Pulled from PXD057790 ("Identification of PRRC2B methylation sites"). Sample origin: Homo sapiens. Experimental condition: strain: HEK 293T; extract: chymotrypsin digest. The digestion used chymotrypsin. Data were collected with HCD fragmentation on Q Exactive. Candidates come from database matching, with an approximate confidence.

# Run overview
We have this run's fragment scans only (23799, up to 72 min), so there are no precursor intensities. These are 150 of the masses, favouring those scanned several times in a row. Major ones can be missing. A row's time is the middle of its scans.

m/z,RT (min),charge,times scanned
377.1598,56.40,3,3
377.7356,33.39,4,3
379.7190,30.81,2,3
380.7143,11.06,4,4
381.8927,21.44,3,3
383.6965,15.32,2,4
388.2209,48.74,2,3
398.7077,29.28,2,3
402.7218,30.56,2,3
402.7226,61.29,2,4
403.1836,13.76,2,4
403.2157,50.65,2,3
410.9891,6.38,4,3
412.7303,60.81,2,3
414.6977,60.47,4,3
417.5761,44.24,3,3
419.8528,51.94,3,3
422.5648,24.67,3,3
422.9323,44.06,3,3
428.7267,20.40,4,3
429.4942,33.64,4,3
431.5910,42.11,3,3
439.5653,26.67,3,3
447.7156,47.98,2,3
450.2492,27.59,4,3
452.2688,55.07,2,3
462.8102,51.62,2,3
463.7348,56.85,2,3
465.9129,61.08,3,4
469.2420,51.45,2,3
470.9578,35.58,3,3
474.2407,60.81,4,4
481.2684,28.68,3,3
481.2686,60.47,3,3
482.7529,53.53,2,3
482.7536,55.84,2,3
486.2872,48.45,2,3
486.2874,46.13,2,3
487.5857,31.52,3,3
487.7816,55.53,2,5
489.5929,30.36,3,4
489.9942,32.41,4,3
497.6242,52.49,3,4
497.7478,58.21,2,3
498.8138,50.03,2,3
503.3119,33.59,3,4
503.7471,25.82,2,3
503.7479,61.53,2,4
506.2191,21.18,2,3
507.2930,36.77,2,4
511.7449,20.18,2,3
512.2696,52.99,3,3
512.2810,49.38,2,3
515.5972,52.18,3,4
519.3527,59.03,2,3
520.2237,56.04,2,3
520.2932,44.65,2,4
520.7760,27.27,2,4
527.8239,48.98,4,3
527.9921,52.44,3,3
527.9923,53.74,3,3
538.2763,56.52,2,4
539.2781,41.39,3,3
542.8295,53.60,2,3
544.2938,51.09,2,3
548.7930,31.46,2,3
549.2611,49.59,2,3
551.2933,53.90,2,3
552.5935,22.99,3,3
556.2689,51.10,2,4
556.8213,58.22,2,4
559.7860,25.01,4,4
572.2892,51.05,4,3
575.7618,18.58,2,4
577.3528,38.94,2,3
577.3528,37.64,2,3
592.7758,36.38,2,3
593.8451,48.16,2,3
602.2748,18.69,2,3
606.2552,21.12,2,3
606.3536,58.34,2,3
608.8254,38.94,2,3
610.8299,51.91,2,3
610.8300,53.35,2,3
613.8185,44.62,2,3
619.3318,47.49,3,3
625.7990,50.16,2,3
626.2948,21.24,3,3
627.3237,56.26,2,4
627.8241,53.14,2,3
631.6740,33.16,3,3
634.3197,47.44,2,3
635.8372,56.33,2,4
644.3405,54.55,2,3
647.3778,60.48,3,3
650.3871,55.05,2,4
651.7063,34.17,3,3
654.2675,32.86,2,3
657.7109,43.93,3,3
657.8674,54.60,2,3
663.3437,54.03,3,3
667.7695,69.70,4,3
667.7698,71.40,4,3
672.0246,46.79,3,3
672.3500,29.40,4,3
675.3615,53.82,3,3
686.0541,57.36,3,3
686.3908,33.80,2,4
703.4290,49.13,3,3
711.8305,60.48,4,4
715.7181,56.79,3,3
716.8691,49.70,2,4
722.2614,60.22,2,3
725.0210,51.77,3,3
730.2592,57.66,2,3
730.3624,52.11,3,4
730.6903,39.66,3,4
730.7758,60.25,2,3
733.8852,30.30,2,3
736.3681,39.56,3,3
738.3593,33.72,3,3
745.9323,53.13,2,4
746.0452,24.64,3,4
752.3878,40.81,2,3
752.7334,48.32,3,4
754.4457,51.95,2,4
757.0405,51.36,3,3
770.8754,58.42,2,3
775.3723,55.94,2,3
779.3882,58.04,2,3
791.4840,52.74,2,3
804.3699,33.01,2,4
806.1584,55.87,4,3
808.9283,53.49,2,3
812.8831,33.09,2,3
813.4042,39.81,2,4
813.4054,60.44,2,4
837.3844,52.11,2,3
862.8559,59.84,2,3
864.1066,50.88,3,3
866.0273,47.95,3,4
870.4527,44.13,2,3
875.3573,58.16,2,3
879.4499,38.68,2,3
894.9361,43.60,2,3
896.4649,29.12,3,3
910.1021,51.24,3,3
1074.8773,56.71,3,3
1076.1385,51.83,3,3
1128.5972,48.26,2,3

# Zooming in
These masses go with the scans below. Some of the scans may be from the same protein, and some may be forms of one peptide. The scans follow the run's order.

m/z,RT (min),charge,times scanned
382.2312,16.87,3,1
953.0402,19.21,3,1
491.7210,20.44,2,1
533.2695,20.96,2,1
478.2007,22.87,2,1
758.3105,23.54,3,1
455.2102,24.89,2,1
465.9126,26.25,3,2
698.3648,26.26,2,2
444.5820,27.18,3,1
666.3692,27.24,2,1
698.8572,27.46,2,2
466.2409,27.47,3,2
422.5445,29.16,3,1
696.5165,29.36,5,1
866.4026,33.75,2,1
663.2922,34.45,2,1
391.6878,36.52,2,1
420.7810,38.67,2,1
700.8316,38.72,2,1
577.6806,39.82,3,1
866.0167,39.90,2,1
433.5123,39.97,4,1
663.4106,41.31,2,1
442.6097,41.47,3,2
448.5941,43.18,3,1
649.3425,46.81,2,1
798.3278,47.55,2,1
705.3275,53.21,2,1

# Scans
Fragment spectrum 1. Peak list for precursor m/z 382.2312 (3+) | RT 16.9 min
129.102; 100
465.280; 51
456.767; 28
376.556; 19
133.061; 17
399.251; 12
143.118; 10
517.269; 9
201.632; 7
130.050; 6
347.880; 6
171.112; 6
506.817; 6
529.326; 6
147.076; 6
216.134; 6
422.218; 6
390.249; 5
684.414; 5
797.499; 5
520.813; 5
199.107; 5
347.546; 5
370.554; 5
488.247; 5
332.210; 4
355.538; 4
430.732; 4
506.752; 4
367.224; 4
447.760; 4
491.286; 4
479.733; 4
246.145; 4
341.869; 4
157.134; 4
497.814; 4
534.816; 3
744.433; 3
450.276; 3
First choice: SKGKVRDKLN [0.99]
Protein: Small ribosomal subunit protein eS25 (RPS25, P62851)
Interpreted peaks:
133.061: y1
246.145: y2
744.433: y6
465.280: y8^2
529.326: y9^2
216.134: b2
450.276: b8^2
506.817: b9^2
456.767: y8-17^2
520.813: y9-17^2
199.107: b2-17
497.814: b9-18^2
376.556: precursor-17^3

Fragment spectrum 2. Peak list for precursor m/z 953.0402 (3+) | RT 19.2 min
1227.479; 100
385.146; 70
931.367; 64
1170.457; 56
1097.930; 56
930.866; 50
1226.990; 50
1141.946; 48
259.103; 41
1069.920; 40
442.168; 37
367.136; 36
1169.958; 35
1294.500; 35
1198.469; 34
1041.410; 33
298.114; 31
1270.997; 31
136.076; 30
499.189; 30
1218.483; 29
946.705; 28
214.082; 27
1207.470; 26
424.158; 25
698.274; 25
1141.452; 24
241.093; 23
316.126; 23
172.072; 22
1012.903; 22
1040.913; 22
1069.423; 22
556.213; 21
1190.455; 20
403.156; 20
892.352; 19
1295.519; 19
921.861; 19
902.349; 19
First choice: GGGSGSGGGSGGGYGGGSGGGHSGGSGGGHSGGSGGNY with an M+2 precursor [0.90]
Protein: Keratin, type I cytoskeletal 9 (KRT9, P35527) (or a close relative), a common contaminant
Interpreted peaks:
698.274: y8
892.352: y10
1207.470: y15
1294.500: y16
902.349: y23^2
930.866: y24^2
1040.913: y26^2
1069.423: y27^2
1097.930: y28^2
1141.452: y29^2
1169.958: y30^2
1198.469: y31^2
1226.990: y32^2
172.072: b3
259.103: b4
316.126: b5
403.156: b6
931.367: y11-18
1190.455: y15-17
921.861: y24-18^2
1218.483: y32-17^2
241.093: b4-18
298.114: b5-18
385.146: b6-18
442.168: b7-18
499.189: b8-18
556.213: b9-18
946.705: precursor-17^3
136.076: Imm-Y
1041.410: y26^2 M+1
1069.920: y27^2 M+1
1141.946: y29^2 M+1
1170.457: y30^2 M+1

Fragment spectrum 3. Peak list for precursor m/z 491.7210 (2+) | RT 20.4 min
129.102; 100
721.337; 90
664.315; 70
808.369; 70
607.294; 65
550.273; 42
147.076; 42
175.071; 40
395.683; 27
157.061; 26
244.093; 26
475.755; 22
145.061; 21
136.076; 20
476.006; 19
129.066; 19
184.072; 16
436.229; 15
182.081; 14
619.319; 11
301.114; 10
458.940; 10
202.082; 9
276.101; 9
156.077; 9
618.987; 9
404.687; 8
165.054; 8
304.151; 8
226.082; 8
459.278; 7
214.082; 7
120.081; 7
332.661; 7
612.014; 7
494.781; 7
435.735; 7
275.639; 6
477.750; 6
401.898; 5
First choice: SSSGGGGGGGRF [0.99]
Protein: Keratin, type I cytoskeletal 9 (KRT9, P35527) (or a close relative), a common contaminant
Interpreted peaks:
436.229: y4
550.273: y6
275.639: y6^2
607.294: y7
304.151: y7^2
664.315: y8
332.661: y8^2
721.337: y9
808.369: y10
404.687: y10^2
175.071: b2
395.683: y10-18^2
157.061: b2-18
244.093: b3-18
301.114: b4-18
147.076: a2
145.061: internal-SG
184.072: internal-SGG-18
202.082: internal-SGG
120.081: Imm-F

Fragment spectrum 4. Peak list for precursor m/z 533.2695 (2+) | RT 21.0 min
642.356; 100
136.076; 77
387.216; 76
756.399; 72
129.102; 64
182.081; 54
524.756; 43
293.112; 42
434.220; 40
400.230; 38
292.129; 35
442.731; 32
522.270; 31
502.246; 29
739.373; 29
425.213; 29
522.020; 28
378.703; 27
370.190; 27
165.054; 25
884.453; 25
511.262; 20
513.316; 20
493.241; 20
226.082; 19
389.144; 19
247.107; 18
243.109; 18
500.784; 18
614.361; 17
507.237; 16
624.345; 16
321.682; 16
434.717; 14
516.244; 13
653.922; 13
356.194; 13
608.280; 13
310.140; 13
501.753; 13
First choice: RKDIENQY [0.99]
Protein: Keratin, type I cytoskeletal 9 (KRT9, P35527) (or a close relative), a common contaminant
Interpreted peaks:
182.081: y1
310.140: y2
400.230: b3
513.316: b4
642.356: b5
321.682: b5^2
756.399: b6
378.703: b6^2
884.453: b7
442.731: b7^2
292.129: y2-18
293.112: y2-17
624.345: b5-18
739.373: b6-17
370.190: b6-17^2
434.220: b7-17^2
614.361: a5
524.756: precursor-17^2
243.109: internal-NQ
136.076: Imm-Y

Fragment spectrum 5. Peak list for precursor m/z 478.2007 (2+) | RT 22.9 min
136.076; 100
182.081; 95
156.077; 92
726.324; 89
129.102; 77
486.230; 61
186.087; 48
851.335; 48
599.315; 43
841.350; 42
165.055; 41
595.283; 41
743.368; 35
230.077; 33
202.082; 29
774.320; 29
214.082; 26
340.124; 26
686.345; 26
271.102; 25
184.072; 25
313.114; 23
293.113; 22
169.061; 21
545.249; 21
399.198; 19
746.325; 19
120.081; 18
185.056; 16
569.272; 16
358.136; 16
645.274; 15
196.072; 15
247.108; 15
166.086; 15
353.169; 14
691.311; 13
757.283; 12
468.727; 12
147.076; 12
First choice: NDMRQEY [0.99]
Protein: Keratin, type I cytoskeletal 9 (KRT9, P35527) (or a close relative), a common contaminant
Interpreted peaks:
182.081: y1
595.283: y4
726.324: y5
841.350: y6
230.077: b2
645.274: b5
774.320: b6
293.113: y2-18
202.082: a2
746.325: a6
545.249: internal-MRQE
136.076: Imm-Y

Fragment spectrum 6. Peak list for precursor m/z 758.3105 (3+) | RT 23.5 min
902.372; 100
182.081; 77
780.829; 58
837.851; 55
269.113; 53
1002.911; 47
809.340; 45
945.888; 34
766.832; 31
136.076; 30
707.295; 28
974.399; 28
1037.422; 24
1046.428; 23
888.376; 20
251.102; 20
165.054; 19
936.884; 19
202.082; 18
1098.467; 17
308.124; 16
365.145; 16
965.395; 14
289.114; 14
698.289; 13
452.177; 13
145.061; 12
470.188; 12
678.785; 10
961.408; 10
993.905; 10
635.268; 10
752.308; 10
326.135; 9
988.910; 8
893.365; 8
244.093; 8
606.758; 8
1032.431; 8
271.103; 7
First choice: GGGSGSRGGSGGSHGGGSGFGGESGGSY [0.99]
Protein: Keratin, type I cytoskeletal 9 (KRT9, P35527) (or a close relative), a common contaminant
Interpreted peaks:
182.081: y1
269.113: y2
326.135: y3
470.188: y5
961.408: b13
1098.467: b14
606.758: b16^2
635.268: b17^2
678.785: b18^2
707.295: b19^2
780.829: b20^2
809.340: b21^2
837.851: b22^2
902.372: b23^2
945.888: b24^2
974.399: b25^2
1002.911: b26^2
1046.428: b27^2
251.102: y2-18
308.124: y3-18
365.145: y4-18
452.177: y5-18
698.289: b19-18^2
893.365: b23-18^2
936.884: b24-18^2
965.395: b25-18^2
993.905: b26-18^2
1037.422: b27-18^2
752.308: precursor-18^3
145.061: internal-GS
202.082: internal-GGS
244.093: internal-GGE
289.114: internal-GSGS
136.076: Imm-Y

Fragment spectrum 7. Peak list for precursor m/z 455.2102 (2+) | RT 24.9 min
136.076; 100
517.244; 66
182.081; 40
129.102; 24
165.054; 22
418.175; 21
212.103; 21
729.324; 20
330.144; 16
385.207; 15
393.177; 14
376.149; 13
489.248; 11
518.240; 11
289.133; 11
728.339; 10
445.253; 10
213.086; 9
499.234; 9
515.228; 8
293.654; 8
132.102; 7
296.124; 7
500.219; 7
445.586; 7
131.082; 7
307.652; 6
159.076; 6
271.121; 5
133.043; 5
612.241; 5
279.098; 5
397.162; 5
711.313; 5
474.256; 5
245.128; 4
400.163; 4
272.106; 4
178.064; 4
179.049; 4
First choice: C(+57.02)KEVPNY [0.90]
Protein: Small ribosomal subunit protein eS25 (RPS25, P62851)
Interpreted peaks:
182.081: y1
296.124: y2
393.177: y3
289.133: b2
418.175: b3
517.244: b4
307.652: b5^2
728.339: b6
279.098: y2-17
376.149: y3-17
271.121: b2-18
272.106: b2-17
400.163: b3-18
499.234: b4-18
500.219: b4-17
711.313: b6-17
133.043: a1
489.248: a4
212.103: internal-PN
136.076: Imm-Y

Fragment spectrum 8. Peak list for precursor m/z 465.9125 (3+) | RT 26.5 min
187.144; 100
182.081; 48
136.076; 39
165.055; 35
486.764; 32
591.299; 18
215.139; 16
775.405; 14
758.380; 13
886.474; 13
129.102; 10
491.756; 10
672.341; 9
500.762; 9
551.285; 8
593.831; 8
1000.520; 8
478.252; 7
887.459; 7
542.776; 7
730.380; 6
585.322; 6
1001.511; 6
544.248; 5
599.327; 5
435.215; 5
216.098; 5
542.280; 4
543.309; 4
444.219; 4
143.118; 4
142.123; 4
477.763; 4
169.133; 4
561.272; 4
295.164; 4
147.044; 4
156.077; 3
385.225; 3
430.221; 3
First choice: TISRDNAKNTLY [0.99]
Interpreted peaks:
182.081: y1
295.164: y2
591.299: y10^2
215.139: b2
758.380: b7
886.474: b8
1000.520: b9
500.762: b9^2
551.285: b10^2
491.756: b9-18^2
542.280: b10-18^2
542.776: b10-17^2
187.144: a2
730.380: a7
216.098: internal-NT
136.076: Imm-Y

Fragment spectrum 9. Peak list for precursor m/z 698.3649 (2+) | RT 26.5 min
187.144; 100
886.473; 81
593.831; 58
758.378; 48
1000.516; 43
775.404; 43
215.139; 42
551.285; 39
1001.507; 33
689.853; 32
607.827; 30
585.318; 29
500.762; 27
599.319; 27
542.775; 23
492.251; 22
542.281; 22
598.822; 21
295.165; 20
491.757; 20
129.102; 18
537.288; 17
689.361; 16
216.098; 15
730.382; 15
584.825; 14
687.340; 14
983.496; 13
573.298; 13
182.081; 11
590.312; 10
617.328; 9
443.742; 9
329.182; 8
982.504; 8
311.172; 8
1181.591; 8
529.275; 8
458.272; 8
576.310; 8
The same neutral mass as scan 8, at another charge and at about the same time. Recurring here: scan 8's b2, b7, b8, b9, b9^2, b10^2, y1 and y2.
First choice: TISRDNAKNTLY [0.99]
Interpreted peaks:
182.081: y1
295.165: y2
1181.591: y10
215.139: b2
458.272: b4
573.298: b5
687.340: b6
758.378: b7
886.473: b8
443.742: b8^2
1000.516: b9
500.762: b9^2
551.285: b10^2
607.827: b11^2
982.504: b9-18
983.496: b9-17
491.757: b9-18^2
542.281: b10-18^2
542.775: b10-17^2
598.822: b11-18^2
599.319: b11-17^2
187.144: a2
730.382: a7
689.361: precursor-18^2
689.853: precursor-17^2
216.098: internal-NT
311.172: internal-NTL-18
329.182: internal-NTL

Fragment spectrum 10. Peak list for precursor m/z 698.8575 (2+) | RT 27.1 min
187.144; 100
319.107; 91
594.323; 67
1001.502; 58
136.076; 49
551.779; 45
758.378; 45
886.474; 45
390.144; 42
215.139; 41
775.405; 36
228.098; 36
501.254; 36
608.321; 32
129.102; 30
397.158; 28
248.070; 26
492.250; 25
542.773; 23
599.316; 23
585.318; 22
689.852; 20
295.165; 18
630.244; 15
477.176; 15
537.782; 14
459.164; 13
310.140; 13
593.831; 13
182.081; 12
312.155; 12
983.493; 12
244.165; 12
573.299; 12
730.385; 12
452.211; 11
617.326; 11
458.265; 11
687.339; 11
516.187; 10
Relative to scan 8, the neutral mass is about 0.98 Da heavier. The peaks in common include that scan's b2, b7, b8, y1 and y2. Shifted by that mass, divided by the ion's charge: scan 8's b9 to 1001.502, b9^2 to 501.254, b10^2 to 551.779.
First choice: TISRDNAKN(+0.98)TLY [0.99]
Interpreted peaks:
182.081: y1
295.165: y2
215.139: b2
573.299: b5
687.339: b6
758.378: b7
886.474: b8
1001.502: b9
501.254: b9^2
551.779: b10^2
608.321: b11^2
983.493: b9-18
492.250: b9-18^2
542.773: b10-18^2
599.316: b11-18^2
187.144: a2
730.385: a7
689.852: precursor-18^2
136.076: Imm-Y

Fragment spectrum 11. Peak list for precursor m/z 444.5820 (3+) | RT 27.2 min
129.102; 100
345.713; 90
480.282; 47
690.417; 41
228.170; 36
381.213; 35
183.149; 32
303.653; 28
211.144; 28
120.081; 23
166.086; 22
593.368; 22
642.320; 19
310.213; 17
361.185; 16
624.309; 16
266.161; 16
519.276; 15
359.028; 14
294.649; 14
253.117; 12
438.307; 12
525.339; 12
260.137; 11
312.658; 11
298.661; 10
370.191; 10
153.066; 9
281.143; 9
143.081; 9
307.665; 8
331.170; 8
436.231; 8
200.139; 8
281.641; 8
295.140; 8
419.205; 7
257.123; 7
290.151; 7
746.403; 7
First choice: HKTSTSPIVKSF [0.99]
Interpreted peaks:
166.086: y1
253.117: y2
381.213: y3
480.282: y4
593.368: y5
690.417: y6
345.713: y6^2
266.161: b2
642.320: b6
370.191: b7^2
436.231: b4-18
624.309: b6-18
312.658: b6-18^2
361.185: b7-18^2
183.149: internal-PI-28
211.144: internal-PI
228.170: internal-VK
310.213: internal-PIV
438.307: internal-PIVK
525.339: internal-PIVKS
120.081: Imm-F

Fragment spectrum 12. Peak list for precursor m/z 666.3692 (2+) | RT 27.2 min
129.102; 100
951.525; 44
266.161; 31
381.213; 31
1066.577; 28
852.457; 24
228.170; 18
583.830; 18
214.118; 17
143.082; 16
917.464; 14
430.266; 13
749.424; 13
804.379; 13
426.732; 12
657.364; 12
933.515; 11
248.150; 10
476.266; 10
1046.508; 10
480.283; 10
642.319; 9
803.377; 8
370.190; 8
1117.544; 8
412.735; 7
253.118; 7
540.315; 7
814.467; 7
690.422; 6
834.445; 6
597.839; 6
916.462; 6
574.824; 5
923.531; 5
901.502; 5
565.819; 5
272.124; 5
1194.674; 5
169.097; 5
Same neutral mass as scan 11, in a different charge state and at about the same time. Shared peaks include that scan's b2, b6, b7^2, y2, y3, y4 and y6.
First choice: HKTSTSPIVKSF [0.99]
Interpreted peaks:
253.118: y2
381.213: y3
480.283: y4
690.422: y6
1066.577: y10
1194.674: y11
597.839: y11^2
266.161: b2
642.319: b6
370.190: b7^2
852.457: b8
426.732: b8^2
951.525: b9
476.266: b9^2
540.315: b10^2
583.830: b11^2
248.150: b2-18
834.445: b8-18
933.515: b9-18
574.824: b11-18^2
923.531: a9
657.364: precursor-18^2
228.170: internal-VK

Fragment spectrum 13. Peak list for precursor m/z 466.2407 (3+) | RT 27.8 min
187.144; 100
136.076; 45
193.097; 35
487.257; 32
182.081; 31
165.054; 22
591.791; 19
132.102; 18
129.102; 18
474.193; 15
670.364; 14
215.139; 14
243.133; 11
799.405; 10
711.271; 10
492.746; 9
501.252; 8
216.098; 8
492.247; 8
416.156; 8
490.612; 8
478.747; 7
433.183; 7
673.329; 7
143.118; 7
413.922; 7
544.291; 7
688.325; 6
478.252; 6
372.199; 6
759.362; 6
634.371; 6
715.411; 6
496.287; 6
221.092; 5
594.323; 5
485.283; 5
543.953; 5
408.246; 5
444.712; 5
The same neutral mass as scan 10, in a different charge state. A modification may sit on another residue here, which would move the fragments between the two sites. Recurring here: that scan's b2, b9^2 and y1.
First choice: TISRDN(+0.98)AKNTLY [0.85]; alternatively something else [0.15]
Interpreted peaks:
182.081: y1
591.791: y10^2
215.139: b2
688.325: b6
759.362: b7
501.252: b9^2
492.247: y4-18
187.144: a2
216.098: internal-NT
474.193: internal-SRDN(+0.98)
136.076: Imm-Y

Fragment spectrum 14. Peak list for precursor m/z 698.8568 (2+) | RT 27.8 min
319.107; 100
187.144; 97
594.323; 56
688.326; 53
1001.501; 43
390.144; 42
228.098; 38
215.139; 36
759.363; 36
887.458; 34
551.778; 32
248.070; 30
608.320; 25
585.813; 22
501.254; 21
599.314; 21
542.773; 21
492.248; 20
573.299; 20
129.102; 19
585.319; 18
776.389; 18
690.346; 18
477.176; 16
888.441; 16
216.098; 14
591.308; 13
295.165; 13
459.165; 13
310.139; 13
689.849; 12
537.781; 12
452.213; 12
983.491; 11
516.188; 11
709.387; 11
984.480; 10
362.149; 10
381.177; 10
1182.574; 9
The same neutral mass as scan 13, at another charge and at about the same time. The peaks in common include scan 13's b2, b6, b7 and b9^2.
First choice: TISRDN(+0.98)AKNTLY [0.99]
Interpreted peaks:
295.165: y2
709.387: y6
1182.574: y10
215.139: b2
573.299: b5
688.326: b6
759.363: b7
887.458: b8
1001.501: b9
501.254: b9^2
551.778: b10^2
608.320: b11^2
492.248: y4-18
983.491: b9-18
984.480: b9-17
542.773: b10-18^2
599.314: b11-18^2
187.144: a2
689.849: precursor-18^2
690.346: precursor-17^2
216.098: internal-NT

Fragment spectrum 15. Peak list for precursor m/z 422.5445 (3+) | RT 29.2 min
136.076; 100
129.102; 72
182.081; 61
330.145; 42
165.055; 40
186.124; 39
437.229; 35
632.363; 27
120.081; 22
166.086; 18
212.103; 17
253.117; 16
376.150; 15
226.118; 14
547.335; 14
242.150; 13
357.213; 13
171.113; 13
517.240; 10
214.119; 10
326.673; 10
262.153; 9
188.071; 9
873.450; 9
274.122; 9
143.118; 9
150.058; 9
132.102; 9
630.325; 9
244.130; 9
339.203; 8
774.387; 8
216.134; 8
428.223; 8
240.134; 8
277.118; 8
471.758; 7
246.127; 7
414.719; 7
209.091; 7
Relative to scan 7, the neutral mass is about 356.21 Da heavier. The peaks in common include that scan's y1. Moved by the same mass: scan 7's b3 to 774.387 (b6 here), b4 to 873.450 (b7 here).
First choice: DKLC(+57.02)KEVPNY [0.99]
Protein: Small ribosomal subunit protein eS25 (RPS25, P62851)
Interpreted peaks:
182.081: y1
244.130: b2
357.213: b3
517.240: b4
774.387: b6
873.450: b7
437.229: b7^2
376.150: y3-17
226.118: b2-18
339.203: b3-18
428.223: b7-18^2
216.134: a2
136.076: Imm-Y

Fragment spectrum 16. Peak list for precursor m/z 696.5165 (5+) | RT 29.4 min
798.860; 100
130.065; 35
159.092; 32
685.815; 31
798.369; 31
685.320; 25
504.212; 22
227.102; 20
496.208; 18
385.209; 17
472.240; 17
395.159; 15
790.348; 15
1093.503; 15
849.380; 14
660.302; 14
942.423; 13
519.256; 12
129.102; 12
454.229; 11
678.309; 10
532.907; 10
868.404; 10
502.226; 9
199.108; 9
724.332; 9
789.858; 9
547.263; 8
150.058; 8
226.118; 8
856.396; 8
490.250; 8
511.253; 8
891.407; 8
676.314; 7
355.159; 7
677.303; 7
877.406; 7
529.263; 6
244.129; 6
First choice: no confident match

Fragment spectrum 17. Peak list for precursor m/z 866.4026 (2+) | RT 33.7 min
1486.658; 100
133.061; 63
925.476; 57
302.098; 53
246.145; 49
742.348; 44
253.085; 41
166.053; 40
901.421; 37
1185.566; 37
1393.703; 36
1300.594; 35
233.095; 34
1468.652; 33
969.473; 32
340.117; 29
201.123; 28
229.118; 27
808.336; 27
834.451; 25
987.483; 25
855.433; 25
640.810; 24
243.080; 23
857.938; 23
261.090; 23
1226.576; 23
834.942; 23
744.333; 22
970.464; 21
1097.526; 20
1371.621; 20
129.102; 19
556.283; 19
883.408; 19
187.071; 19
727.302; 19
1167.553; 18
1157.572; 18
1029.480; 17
First choice: EMEQNLRQGVDADIN [0.99]
Protein: Keratin, type I cytoskeletal 9 (KRT9, P35527) (or a close relative), a common contaminant
Interpreted peaks:
133.061: y1
246.145: y2
987.483: y9
261.090: b2
901.421: b7
1029.480: b8
1185.566: b10
1300.594: b11
1371.621: b12
1486.658: b13
229.118: y2-17
969.473: y9-18
970.464: y9-17
243.080: b2-18
727.302: b6-18
883.408: b7-18
1167.553: b10-18
1468.652: b13-18
233.095: a2
1157.572: a10
187.071: internal-DA
302.098: internal-DAD

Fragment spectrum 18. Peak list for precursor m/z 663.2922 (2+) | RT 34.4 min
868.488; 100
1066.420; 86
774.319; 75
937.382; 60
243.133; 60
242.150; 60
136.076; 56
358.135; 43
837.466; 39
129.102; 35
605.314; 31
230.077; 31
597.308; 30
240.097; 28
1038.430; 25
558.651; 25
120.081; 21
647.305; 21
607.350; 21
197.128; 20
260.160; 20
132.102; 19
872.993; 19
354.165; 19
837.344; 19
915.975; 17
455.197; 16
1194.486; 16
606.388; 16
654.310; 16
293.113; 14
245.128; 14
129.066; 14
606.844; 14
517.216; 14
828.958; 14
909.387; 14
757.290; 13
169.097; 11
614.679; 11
First choice: NDMRQEYEQL [0.99]
Protein: Keratin, type I cytoskeletal 9 (KRT9, P35527) (or a close relative), a common contaminant
Interpreted peaks:
132.102: y1
260.160: y2
230.077: b2
517.216: b4
774.319: b6
937.382: b7
1066.420: b8
1194.486: b9
242.150: y2-18
243.133: y2-17
757.290: b6-17
909.387: a7
1038.430: a8
136.076: Imm-Y

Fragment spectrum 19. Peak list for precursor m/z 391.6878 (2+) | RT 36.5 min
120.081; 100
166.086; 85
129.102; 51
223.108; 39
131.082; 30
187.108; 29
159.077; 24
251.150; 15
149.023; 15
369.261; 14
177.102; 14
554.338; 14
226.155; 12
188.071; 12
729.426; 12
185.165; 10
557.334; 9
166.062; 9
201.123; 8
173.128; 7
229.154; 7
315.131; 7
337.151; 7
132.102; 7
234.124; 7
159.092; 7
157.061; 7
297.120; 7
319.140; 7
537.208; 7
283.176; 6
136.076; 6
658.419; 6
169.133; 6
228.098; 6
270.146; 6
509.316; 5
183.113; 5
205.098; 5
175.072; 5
First choice: SASSLGGGF [0.90]
Protein: Keratin, type I cytoskeletal 9 (KRT9, P35527) (or a close relative), a common contaminant
Interpreted peaks:
166.086: y1
223.108: y2
337.151: y4
159.077: b2
205.098: y2-18
319.140: y4-18
228.098: b3-18
315.131: b4-18
131.082: a2
157.061: internal-SS-18
173.128: internal-SL-28
175.072: internal-SS
183.113: internal-SL-18
201.123: internal-SL
120.081: Imm-F

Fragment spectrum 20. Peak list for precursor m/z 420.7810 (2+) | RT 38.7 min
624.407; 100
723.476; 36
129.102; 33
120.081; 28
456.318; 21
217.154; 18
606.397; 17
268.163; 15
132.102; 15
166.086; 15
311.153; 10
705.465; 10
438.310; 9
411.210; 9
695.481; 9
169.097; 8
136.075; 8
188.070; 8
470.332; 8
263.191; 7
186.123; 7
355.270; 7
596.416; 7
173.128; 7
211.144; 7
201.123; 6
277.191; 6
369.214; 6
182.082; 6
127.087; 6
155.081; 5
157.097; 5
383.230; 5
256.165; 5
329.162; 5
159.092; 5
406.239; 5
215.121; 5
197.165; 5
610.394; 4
First choice: KLITPAVV [0.99]
Protein: Small ribosomal subunit protein eS25 (RPS25, P62851)
Interpreted peaks:
217.154: y2
355.270: b3
456.318: b4
277.191: b5^2
624.407: b6
723.476: b7
438.310: b4-18
606.397: b6-18
705.465: b7-18
596.416: a6
695.481: a7
169.097: internal-PA
369.214: internal-TPAV
383.230: internal-ITPA

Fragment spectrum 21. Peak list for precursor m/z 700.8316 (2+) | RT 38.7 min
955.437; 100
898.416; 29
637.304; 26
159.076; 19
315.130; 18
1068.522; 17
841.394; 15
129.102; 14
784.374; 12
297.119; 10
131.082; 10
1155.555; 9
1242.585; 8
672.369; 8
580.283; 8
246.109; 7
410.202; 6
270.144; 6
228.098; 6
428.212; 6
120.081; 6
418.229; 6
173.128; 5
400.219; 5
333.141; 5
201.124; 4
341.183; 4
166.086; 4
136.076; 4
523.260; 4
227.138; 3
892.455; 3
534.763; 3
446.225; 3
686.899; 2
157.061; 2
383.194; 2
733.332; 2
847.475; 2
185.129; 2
Relative to scan 19, this peptide measures about 618.29 Da heavier. Shared peaks include scan 19's b2 and y1. Moved by the same mass: that scan's y2 to 841.394 (y9 here), y4 to 955.437 (y11 here).
First choice: SASSLGGGFGGGSRGF [0.99]
Protein: Keratin, type I cytoskeletal 9 (KRT9, P35527) (or a close relative), a common contaminant
Interpreted peaks:
166.086: y1
523.260: y5
580.283: y6
637.304: y7
784.374: y8
841.394: y9
898.416: y10
955.437: y11
1068.522: y12
534.763: y12^2
1155.555: y13
1242.585: y14
159.076: b2
246.109: b3
333.141: b4
446.225: b5
228.098: b3-18
315.130: b4-18
428.212: b5-18
131.082: a2
418.229: a5
173.128: internal-SL-28
201.124: internal-SL
120.081: Imm-F

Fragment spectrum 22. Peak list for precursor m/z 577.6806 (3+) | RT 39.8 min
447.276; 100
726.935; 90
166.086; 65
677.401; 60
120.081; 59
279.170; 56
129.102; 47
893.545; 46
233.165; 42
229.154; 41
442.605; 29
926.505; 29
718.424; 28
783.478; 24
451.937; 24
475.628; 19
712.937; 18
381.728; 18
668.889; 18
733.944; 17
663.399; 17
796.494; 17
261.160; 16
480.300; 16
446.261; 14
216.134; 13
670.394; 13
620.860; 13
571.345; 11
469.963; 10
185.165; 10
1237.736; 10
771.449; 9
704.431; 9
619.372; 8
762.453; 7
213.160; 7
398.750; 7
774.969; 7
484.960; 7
First choice: SKGKVRDKLNNLVLF [0.90]
Protein: Small ribosomal subunit protein eS25 (RPS25, P62851)
Interpreted peaks:
166.086: y1
279.170: y2
216.134: b2
771.449: b7
620.860: b11^2
677.401: b12^2
726.935: b13^2
783.478: b14^2
261.160: y2-18
668.889: b12-17^2
718.424: b13-17^2
774.969: b14-17^2
185.165: internal-LV-28
213.160: internal-LV
120.081: Imm-F

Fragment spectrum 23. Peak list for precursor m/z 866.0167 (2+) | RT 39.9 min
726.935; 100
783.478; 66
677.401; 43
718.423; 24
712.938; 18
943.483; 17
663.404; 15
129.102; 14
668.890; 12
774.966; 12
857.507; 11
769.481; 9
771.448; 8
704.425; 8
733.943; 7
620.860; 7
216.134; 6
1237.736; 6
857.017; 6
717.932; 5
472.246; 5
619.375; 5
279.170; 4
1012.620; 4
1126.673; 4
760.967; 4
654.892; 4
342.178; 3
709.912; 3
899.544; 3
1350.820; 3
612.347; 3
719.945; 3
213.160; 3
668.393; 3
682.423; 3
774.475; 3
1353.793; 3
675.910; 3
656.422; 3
The same neutral mass as scan 22, at another charge and at about the same time. The peaks in common include that scan's b2, b7, b11^2, b12^2, b13^2, b14^2 and y2.
First choice: SKGKVRDKLNNLVLF [0.98]
Protein: Small ribosomal subunit protein eS25 (RPS25, P62851)
Interpreted peaks:
279.170: y2
216.134: b2
656.422: b6
771.448: b7
899.544: b8
1012.620: b9
1126.673: b10
620.860: b11^2
1353.793: b12
677.401: b12^2
726.935: b13^2
783.478: b14^2
612.347: b11-17^2
668.393: b12-18^2
668.890: b12-17^2
717.932: b13-18^2
718.423: b13-17^2
774.475: b14-18^2
774.966: b14-17^2
857.017: precursor-18^2
857.507: precursor-17^2
213.160: internal-LV
342.178: internal-LNN

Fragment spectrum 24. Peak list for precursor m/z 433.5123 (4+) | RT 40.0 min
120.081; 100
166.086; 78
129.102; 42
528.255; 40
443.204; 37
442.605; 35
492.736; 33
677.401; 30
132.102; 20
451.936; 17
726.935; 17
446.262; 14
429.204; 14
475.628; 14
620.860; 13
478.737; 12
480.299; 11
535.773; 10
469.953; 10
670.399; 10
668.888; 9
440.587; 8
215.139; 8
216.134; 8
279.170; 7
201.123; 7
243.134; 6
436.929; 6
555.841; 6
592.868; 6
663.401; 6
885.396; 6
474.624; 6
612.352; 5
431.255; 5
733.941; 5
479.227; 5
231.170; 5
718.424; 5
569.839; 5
The same neutral mass as scan 22, at another charge and at about the same time. Shared peaks include scan 22's b2, b11^2, b12^2, b13^2, y1 and y2.
First choice: SKGKVRDKLNNLVLF [0.90]
Protein: Small ribosomal subunit protein eS25 (RPS25, P62851)
Interpreted peaks:
166.086: y1
279.170: y2
216.134: b2
620.860: b11^2
677.401: b12^2
451.936: b12^3
726.935: b13^2
612.352: b11-17^2
668.888: b12-17^2
718.424: b13-17^2
120.081: Imm-F

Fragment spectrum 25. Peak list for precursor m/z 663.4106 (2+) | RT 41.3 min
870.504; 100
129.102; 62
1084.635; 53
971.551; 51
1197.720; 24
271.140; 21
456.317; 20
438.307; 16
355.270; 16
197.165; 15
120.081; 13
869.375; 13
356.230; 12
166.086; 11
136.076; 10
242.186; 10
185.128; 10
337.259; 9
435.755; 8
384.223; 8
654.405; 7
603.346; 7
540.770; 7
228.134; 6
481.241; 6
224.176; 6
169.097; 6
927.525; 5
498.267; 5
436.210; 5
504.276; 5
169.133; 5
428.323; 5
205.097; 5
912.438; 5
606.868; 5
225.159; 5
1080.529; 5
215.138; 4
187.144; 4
First choice: KLITPAVVSERL [0.99]
Protein: Small ribosomal subunit protein eS25 (RPS25, P62851)
Interpreted peaks:
504.276: y4
603.346: y5
870.504: y8
435.755: y8^2
971.551: y9
1084.635: y10
1197.720: y11
242.186: b2
355.270: b3
456.317: b4
224.176: b2-18
225.159: b2-17
337.259: b3-18
438.307: b4-18
428.323: a4
654.405: precursor-18^2
169.097: internal-PA
187.144: internal-IT-28
215.138: internal-IT

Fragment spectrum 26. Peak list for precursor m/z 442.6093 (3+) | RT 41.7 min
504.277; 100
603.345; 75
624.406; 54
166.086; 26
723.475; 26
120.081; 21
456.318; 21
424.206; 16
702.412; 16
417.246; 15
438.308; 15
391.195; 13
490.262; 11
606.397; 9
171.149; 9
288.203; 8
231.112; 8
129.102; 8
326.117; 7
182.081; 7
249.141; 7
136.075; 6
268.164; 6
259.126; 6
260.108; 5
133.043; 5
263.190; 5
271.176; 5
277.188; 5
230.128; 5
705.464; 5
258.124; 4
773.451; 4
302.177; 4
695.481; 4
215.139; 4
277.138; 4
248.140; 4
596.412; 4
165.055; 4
Same neutral mass as scan 25, at another charge and at about the same time. Recurring here: that scan's b4, y4 and y5.
First choice: KLITPAVVSERL [0.99]
Protein: Small ribosomal subunit protein eS25 (RPS25, P62851)
Interpreted peaks:
288.203: y2
417.246: y3
504.277: y4
603.345: y5
302.177: y5^2
702.412: y6
773.451: y7
456.318: b4
277.188: b5^2
624.406: b6
723.475: b7
271.176: y2-17
438.308: b4-18
606.397: b6-18
705.464: b7-18
596.412: a6
695.481: a7
215.139: internal-IT
268.164: internal-PAV

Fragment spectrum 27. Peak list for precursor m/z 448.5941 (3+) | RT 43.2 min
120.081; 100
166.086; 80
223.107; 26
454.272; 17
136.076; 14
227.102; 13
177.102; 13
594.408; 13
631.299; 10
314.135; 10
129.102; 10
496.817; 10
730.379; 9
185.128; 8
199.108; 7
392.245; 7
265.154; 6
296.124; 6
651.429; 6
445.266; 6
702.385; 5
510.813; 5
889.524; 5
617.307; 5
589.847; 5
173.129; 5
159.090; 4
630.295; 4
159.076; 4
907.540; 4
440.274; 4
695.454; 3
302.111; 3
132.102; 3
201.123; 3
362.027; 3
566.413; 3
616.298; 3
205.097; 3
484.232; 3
First choice: KRLPVPESITGF [0.90]
Protein: CDGSH iron-sulfur domain-containing protein 2 (CISD2, Q8N5K1)
Interpreted peaks:
166.086: y1
223.107: y2
594.408: b5
907.540: b8
454.272: b8^2
510.813: b9^2
589.847: b11^2
205.097: y2-18
889.524: b8-18
445.266: b8-18^2
566.413: a5
159.076: internal-TG
173.129: internal-SI-28
199.108: internal-PE-28
201.123: internal-SI
227.102: internal-PE
296.124: internal-PES-18
314.135: internal-PES
120.081: Imm-F

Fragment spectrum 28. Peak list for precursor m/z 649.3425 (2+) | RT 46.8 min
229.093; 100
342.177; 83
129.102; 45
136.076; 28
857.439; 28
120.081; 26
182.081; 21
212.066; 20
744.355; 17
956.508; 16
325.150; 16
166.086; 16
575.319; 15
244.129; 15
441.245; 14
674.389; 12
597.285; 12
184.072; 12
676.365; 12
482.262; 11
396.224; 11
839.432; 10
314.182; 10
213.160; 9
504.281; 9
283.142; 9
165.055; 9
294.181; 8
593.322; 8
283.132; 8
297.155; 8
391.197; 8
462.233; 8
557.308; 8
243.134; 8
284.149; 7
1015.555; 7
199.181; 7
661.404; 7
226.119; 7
First choice: NNLVLFDKATY [0.99]
Protein: Small ribosomal subunit protein eS25 (RPS25, P62851)
Interpreted peaks:
182.081: y1
283.132: y2
482.262: y4
597.285: y5
744.355: y6
857.439: y7
956.508: y8
229.093: b2
342.177: b3
441.245: b4
1015.555: b9
839.432: y7-18
212.066: b2-17
325.150: b3-17
314.182: a3
213.160: internal-LV
244.129: internal-DK
391.197: internal-FDK
462.233: internal-FDKA
504.281: internal-LFDK
120.081: Imm-F
136.076: Imm-Y

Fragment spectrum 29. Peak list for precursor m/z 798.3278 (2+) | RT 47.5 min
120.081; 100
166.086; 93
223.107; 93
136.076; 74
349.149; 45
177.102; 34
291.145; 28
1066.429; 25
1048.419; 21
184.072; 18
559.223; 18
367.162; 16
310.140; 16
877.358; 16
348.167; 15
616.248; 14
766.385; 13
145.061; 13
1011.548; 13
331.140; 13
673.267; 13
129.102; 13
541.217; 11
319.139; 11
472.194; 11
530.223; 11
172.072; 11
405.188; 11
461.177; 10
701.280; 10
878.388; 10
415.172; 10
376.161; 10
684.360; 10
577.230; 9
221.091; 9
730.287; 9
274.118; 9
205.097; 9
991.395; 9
First choice: GGGFGGGSGGGFGGGYGSGF [0.99]
Protein: Keratin, type I cytoskeletal 9 (KRT9, P35527) (or a close relative), a common contaminant
Interpreted peaks:
166.086: y1
223.107: y2
310.140: y3
367.162: y4
530.223: y5
701.280: y8
172.072: b3
319.139: b4
376.161: b5
577.230: b8
1066.429: b15
205.097: y2-18
349.149: y4-18
415.172: b6-18
472.194: b7-18
559.223: b8-18
616.248: b9-18
673.267: b10-18
730.287: b11-18
877.358: b12-18
991.395: b14-18
1048.419: b15-18
291.145: a4
348.167: a5
145.061: internal-GS
221.091: internal-GY
120.081: Imm-F
136.076: Imm-Y

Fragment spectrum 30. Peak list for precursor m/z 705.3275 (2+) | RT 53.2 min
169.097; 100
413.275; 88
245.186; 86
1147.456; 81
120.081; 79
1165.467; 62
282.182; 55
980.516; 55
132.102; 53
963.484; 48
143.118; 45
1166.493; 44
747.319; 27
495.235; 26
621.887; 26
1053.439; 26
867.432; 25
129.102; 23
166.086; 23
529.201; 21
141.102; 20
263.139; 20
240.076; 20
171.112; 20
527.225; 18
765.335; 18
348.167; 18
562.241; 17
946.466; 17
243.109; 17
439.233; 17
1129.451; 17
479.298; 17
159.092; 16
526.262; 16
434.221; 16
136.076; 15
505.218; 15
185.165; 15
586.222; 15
First choice: GGFGGFGGGAGGGDGGIL [0.60]; alternatively something else [0.40]
Protein: Keratin, type I cytoskeletal 9 (KRT9, P35527) (or a close relative), a common contaminant, if the peptide is right
Interpreted peaks:
132.102: y1
245.186: y2
765.335: b10
1165.467: b16
505.218: b6-18
562.241: b7-18
747.319: b10-18
1147.456: b16-18
243.109: internal-GGGA
120.081: Imm-F

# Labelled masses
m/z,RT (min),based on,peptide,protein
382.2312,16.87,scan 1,SKGKVRDKLN,RPS25
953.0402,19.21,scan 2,GGGSGSGGGSGGGYGGGSGGGHSGGSGGGHSGGSGGNY with an M+2 precursor,"KRT9 (or a close relative), a contaminant"
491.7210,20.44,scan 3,SSSGGGGGGGRF,"KRT9 (or a close relative), a contaminant"
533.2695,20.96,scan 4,RKDIENQY,"KRT9 (or a close relative), a contaminant"
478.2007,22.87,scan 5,NDMRQEY,"KRT9 (or a close relative), a contaminant"
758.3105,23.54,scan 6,GGGSGSRGGSGGSHGGGSGFGGESGGSY,"KRT9 (or a close relative), a contaminant"
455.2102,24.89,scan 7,C(+57.02)KEVPNY,RPS25
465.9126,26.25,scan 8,TISRDNAKNTLY,-
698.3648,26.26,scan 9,TISRDNAKNTLY,-
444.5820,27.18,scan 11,HKTSTSPIVKSF,-
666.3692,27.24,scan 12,HKTSTSPIVKSF,-
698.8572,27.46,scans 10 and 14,TISRDNAKN(+0.98)TLY,-
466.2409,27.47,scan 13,TISRDN(+0.98)AKNTLY,-
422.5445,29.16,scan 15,DKLC(+57.02)KEVPNY,RPS25
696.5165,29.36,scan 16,unknown,-
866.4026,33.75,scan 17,EMEQNLRQGVDADIN,"KRT9 (or a close relative), a contaminant"
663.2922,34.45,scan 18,NDMRQEYEQL,"KRT9 (or a close relative), a contaminant"
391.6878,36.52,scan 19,SASSLGGGF,"KRT9 (or a close relative), a contaminant"
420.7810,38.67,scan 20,KLITPAVV,RPS25
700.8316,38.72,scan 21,SASSLGGGFGGGSRGF,"KRT9 (or a close relative), a contaminant"
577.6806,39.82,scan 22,SKGKVRDKLNNLVLF,RPS25
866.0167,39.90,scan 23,SKGKVRDKLNNLVLF,RPS25
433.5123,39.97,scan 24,SKGKVRDKLNNLVLF,RPS25
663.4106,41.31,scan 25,KLITPAVVSERL,RPS25
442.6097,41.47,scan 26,KLITPAVVSERL,RPS25
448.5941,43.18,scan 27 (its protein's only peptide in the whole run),KRLPVPESITGF,CISD2 (rests on one peptide)
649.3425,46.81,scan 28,NNLVLFDKATY,RPS25
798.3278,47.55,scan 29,GGGFGGGSGGGFGGGYGSGF,"KRT9 (or a close relative), a contaminant"
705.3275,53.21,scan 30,GGFGGFGGGAGGGDGGIL (uncertain),"KRT9 (or a close relative), a contaminant, if the peptide is right"

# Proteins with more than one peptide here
- Scans 1, 7, 15, 20, 22, 23, 24, 25, 26 and 28: 7 peptides of Small ribosomal subunit protein eS25 (RPS25, P62851). These scans cover residues 36-77 of its 125 residues.
- Scans 2, 3, 4, 5, 6, 17, 18, 19, 21 and 29: 10 peptides of Keratin, type I cytoskeletal 9 (KRT9, P35527), a common contaminant. These scans cover residues 36-47, 82-97, 112-131, 244-258, 324-333, 338-345, 521-558 and 573-600 of its 623 residues. Scan 30 may belong here too.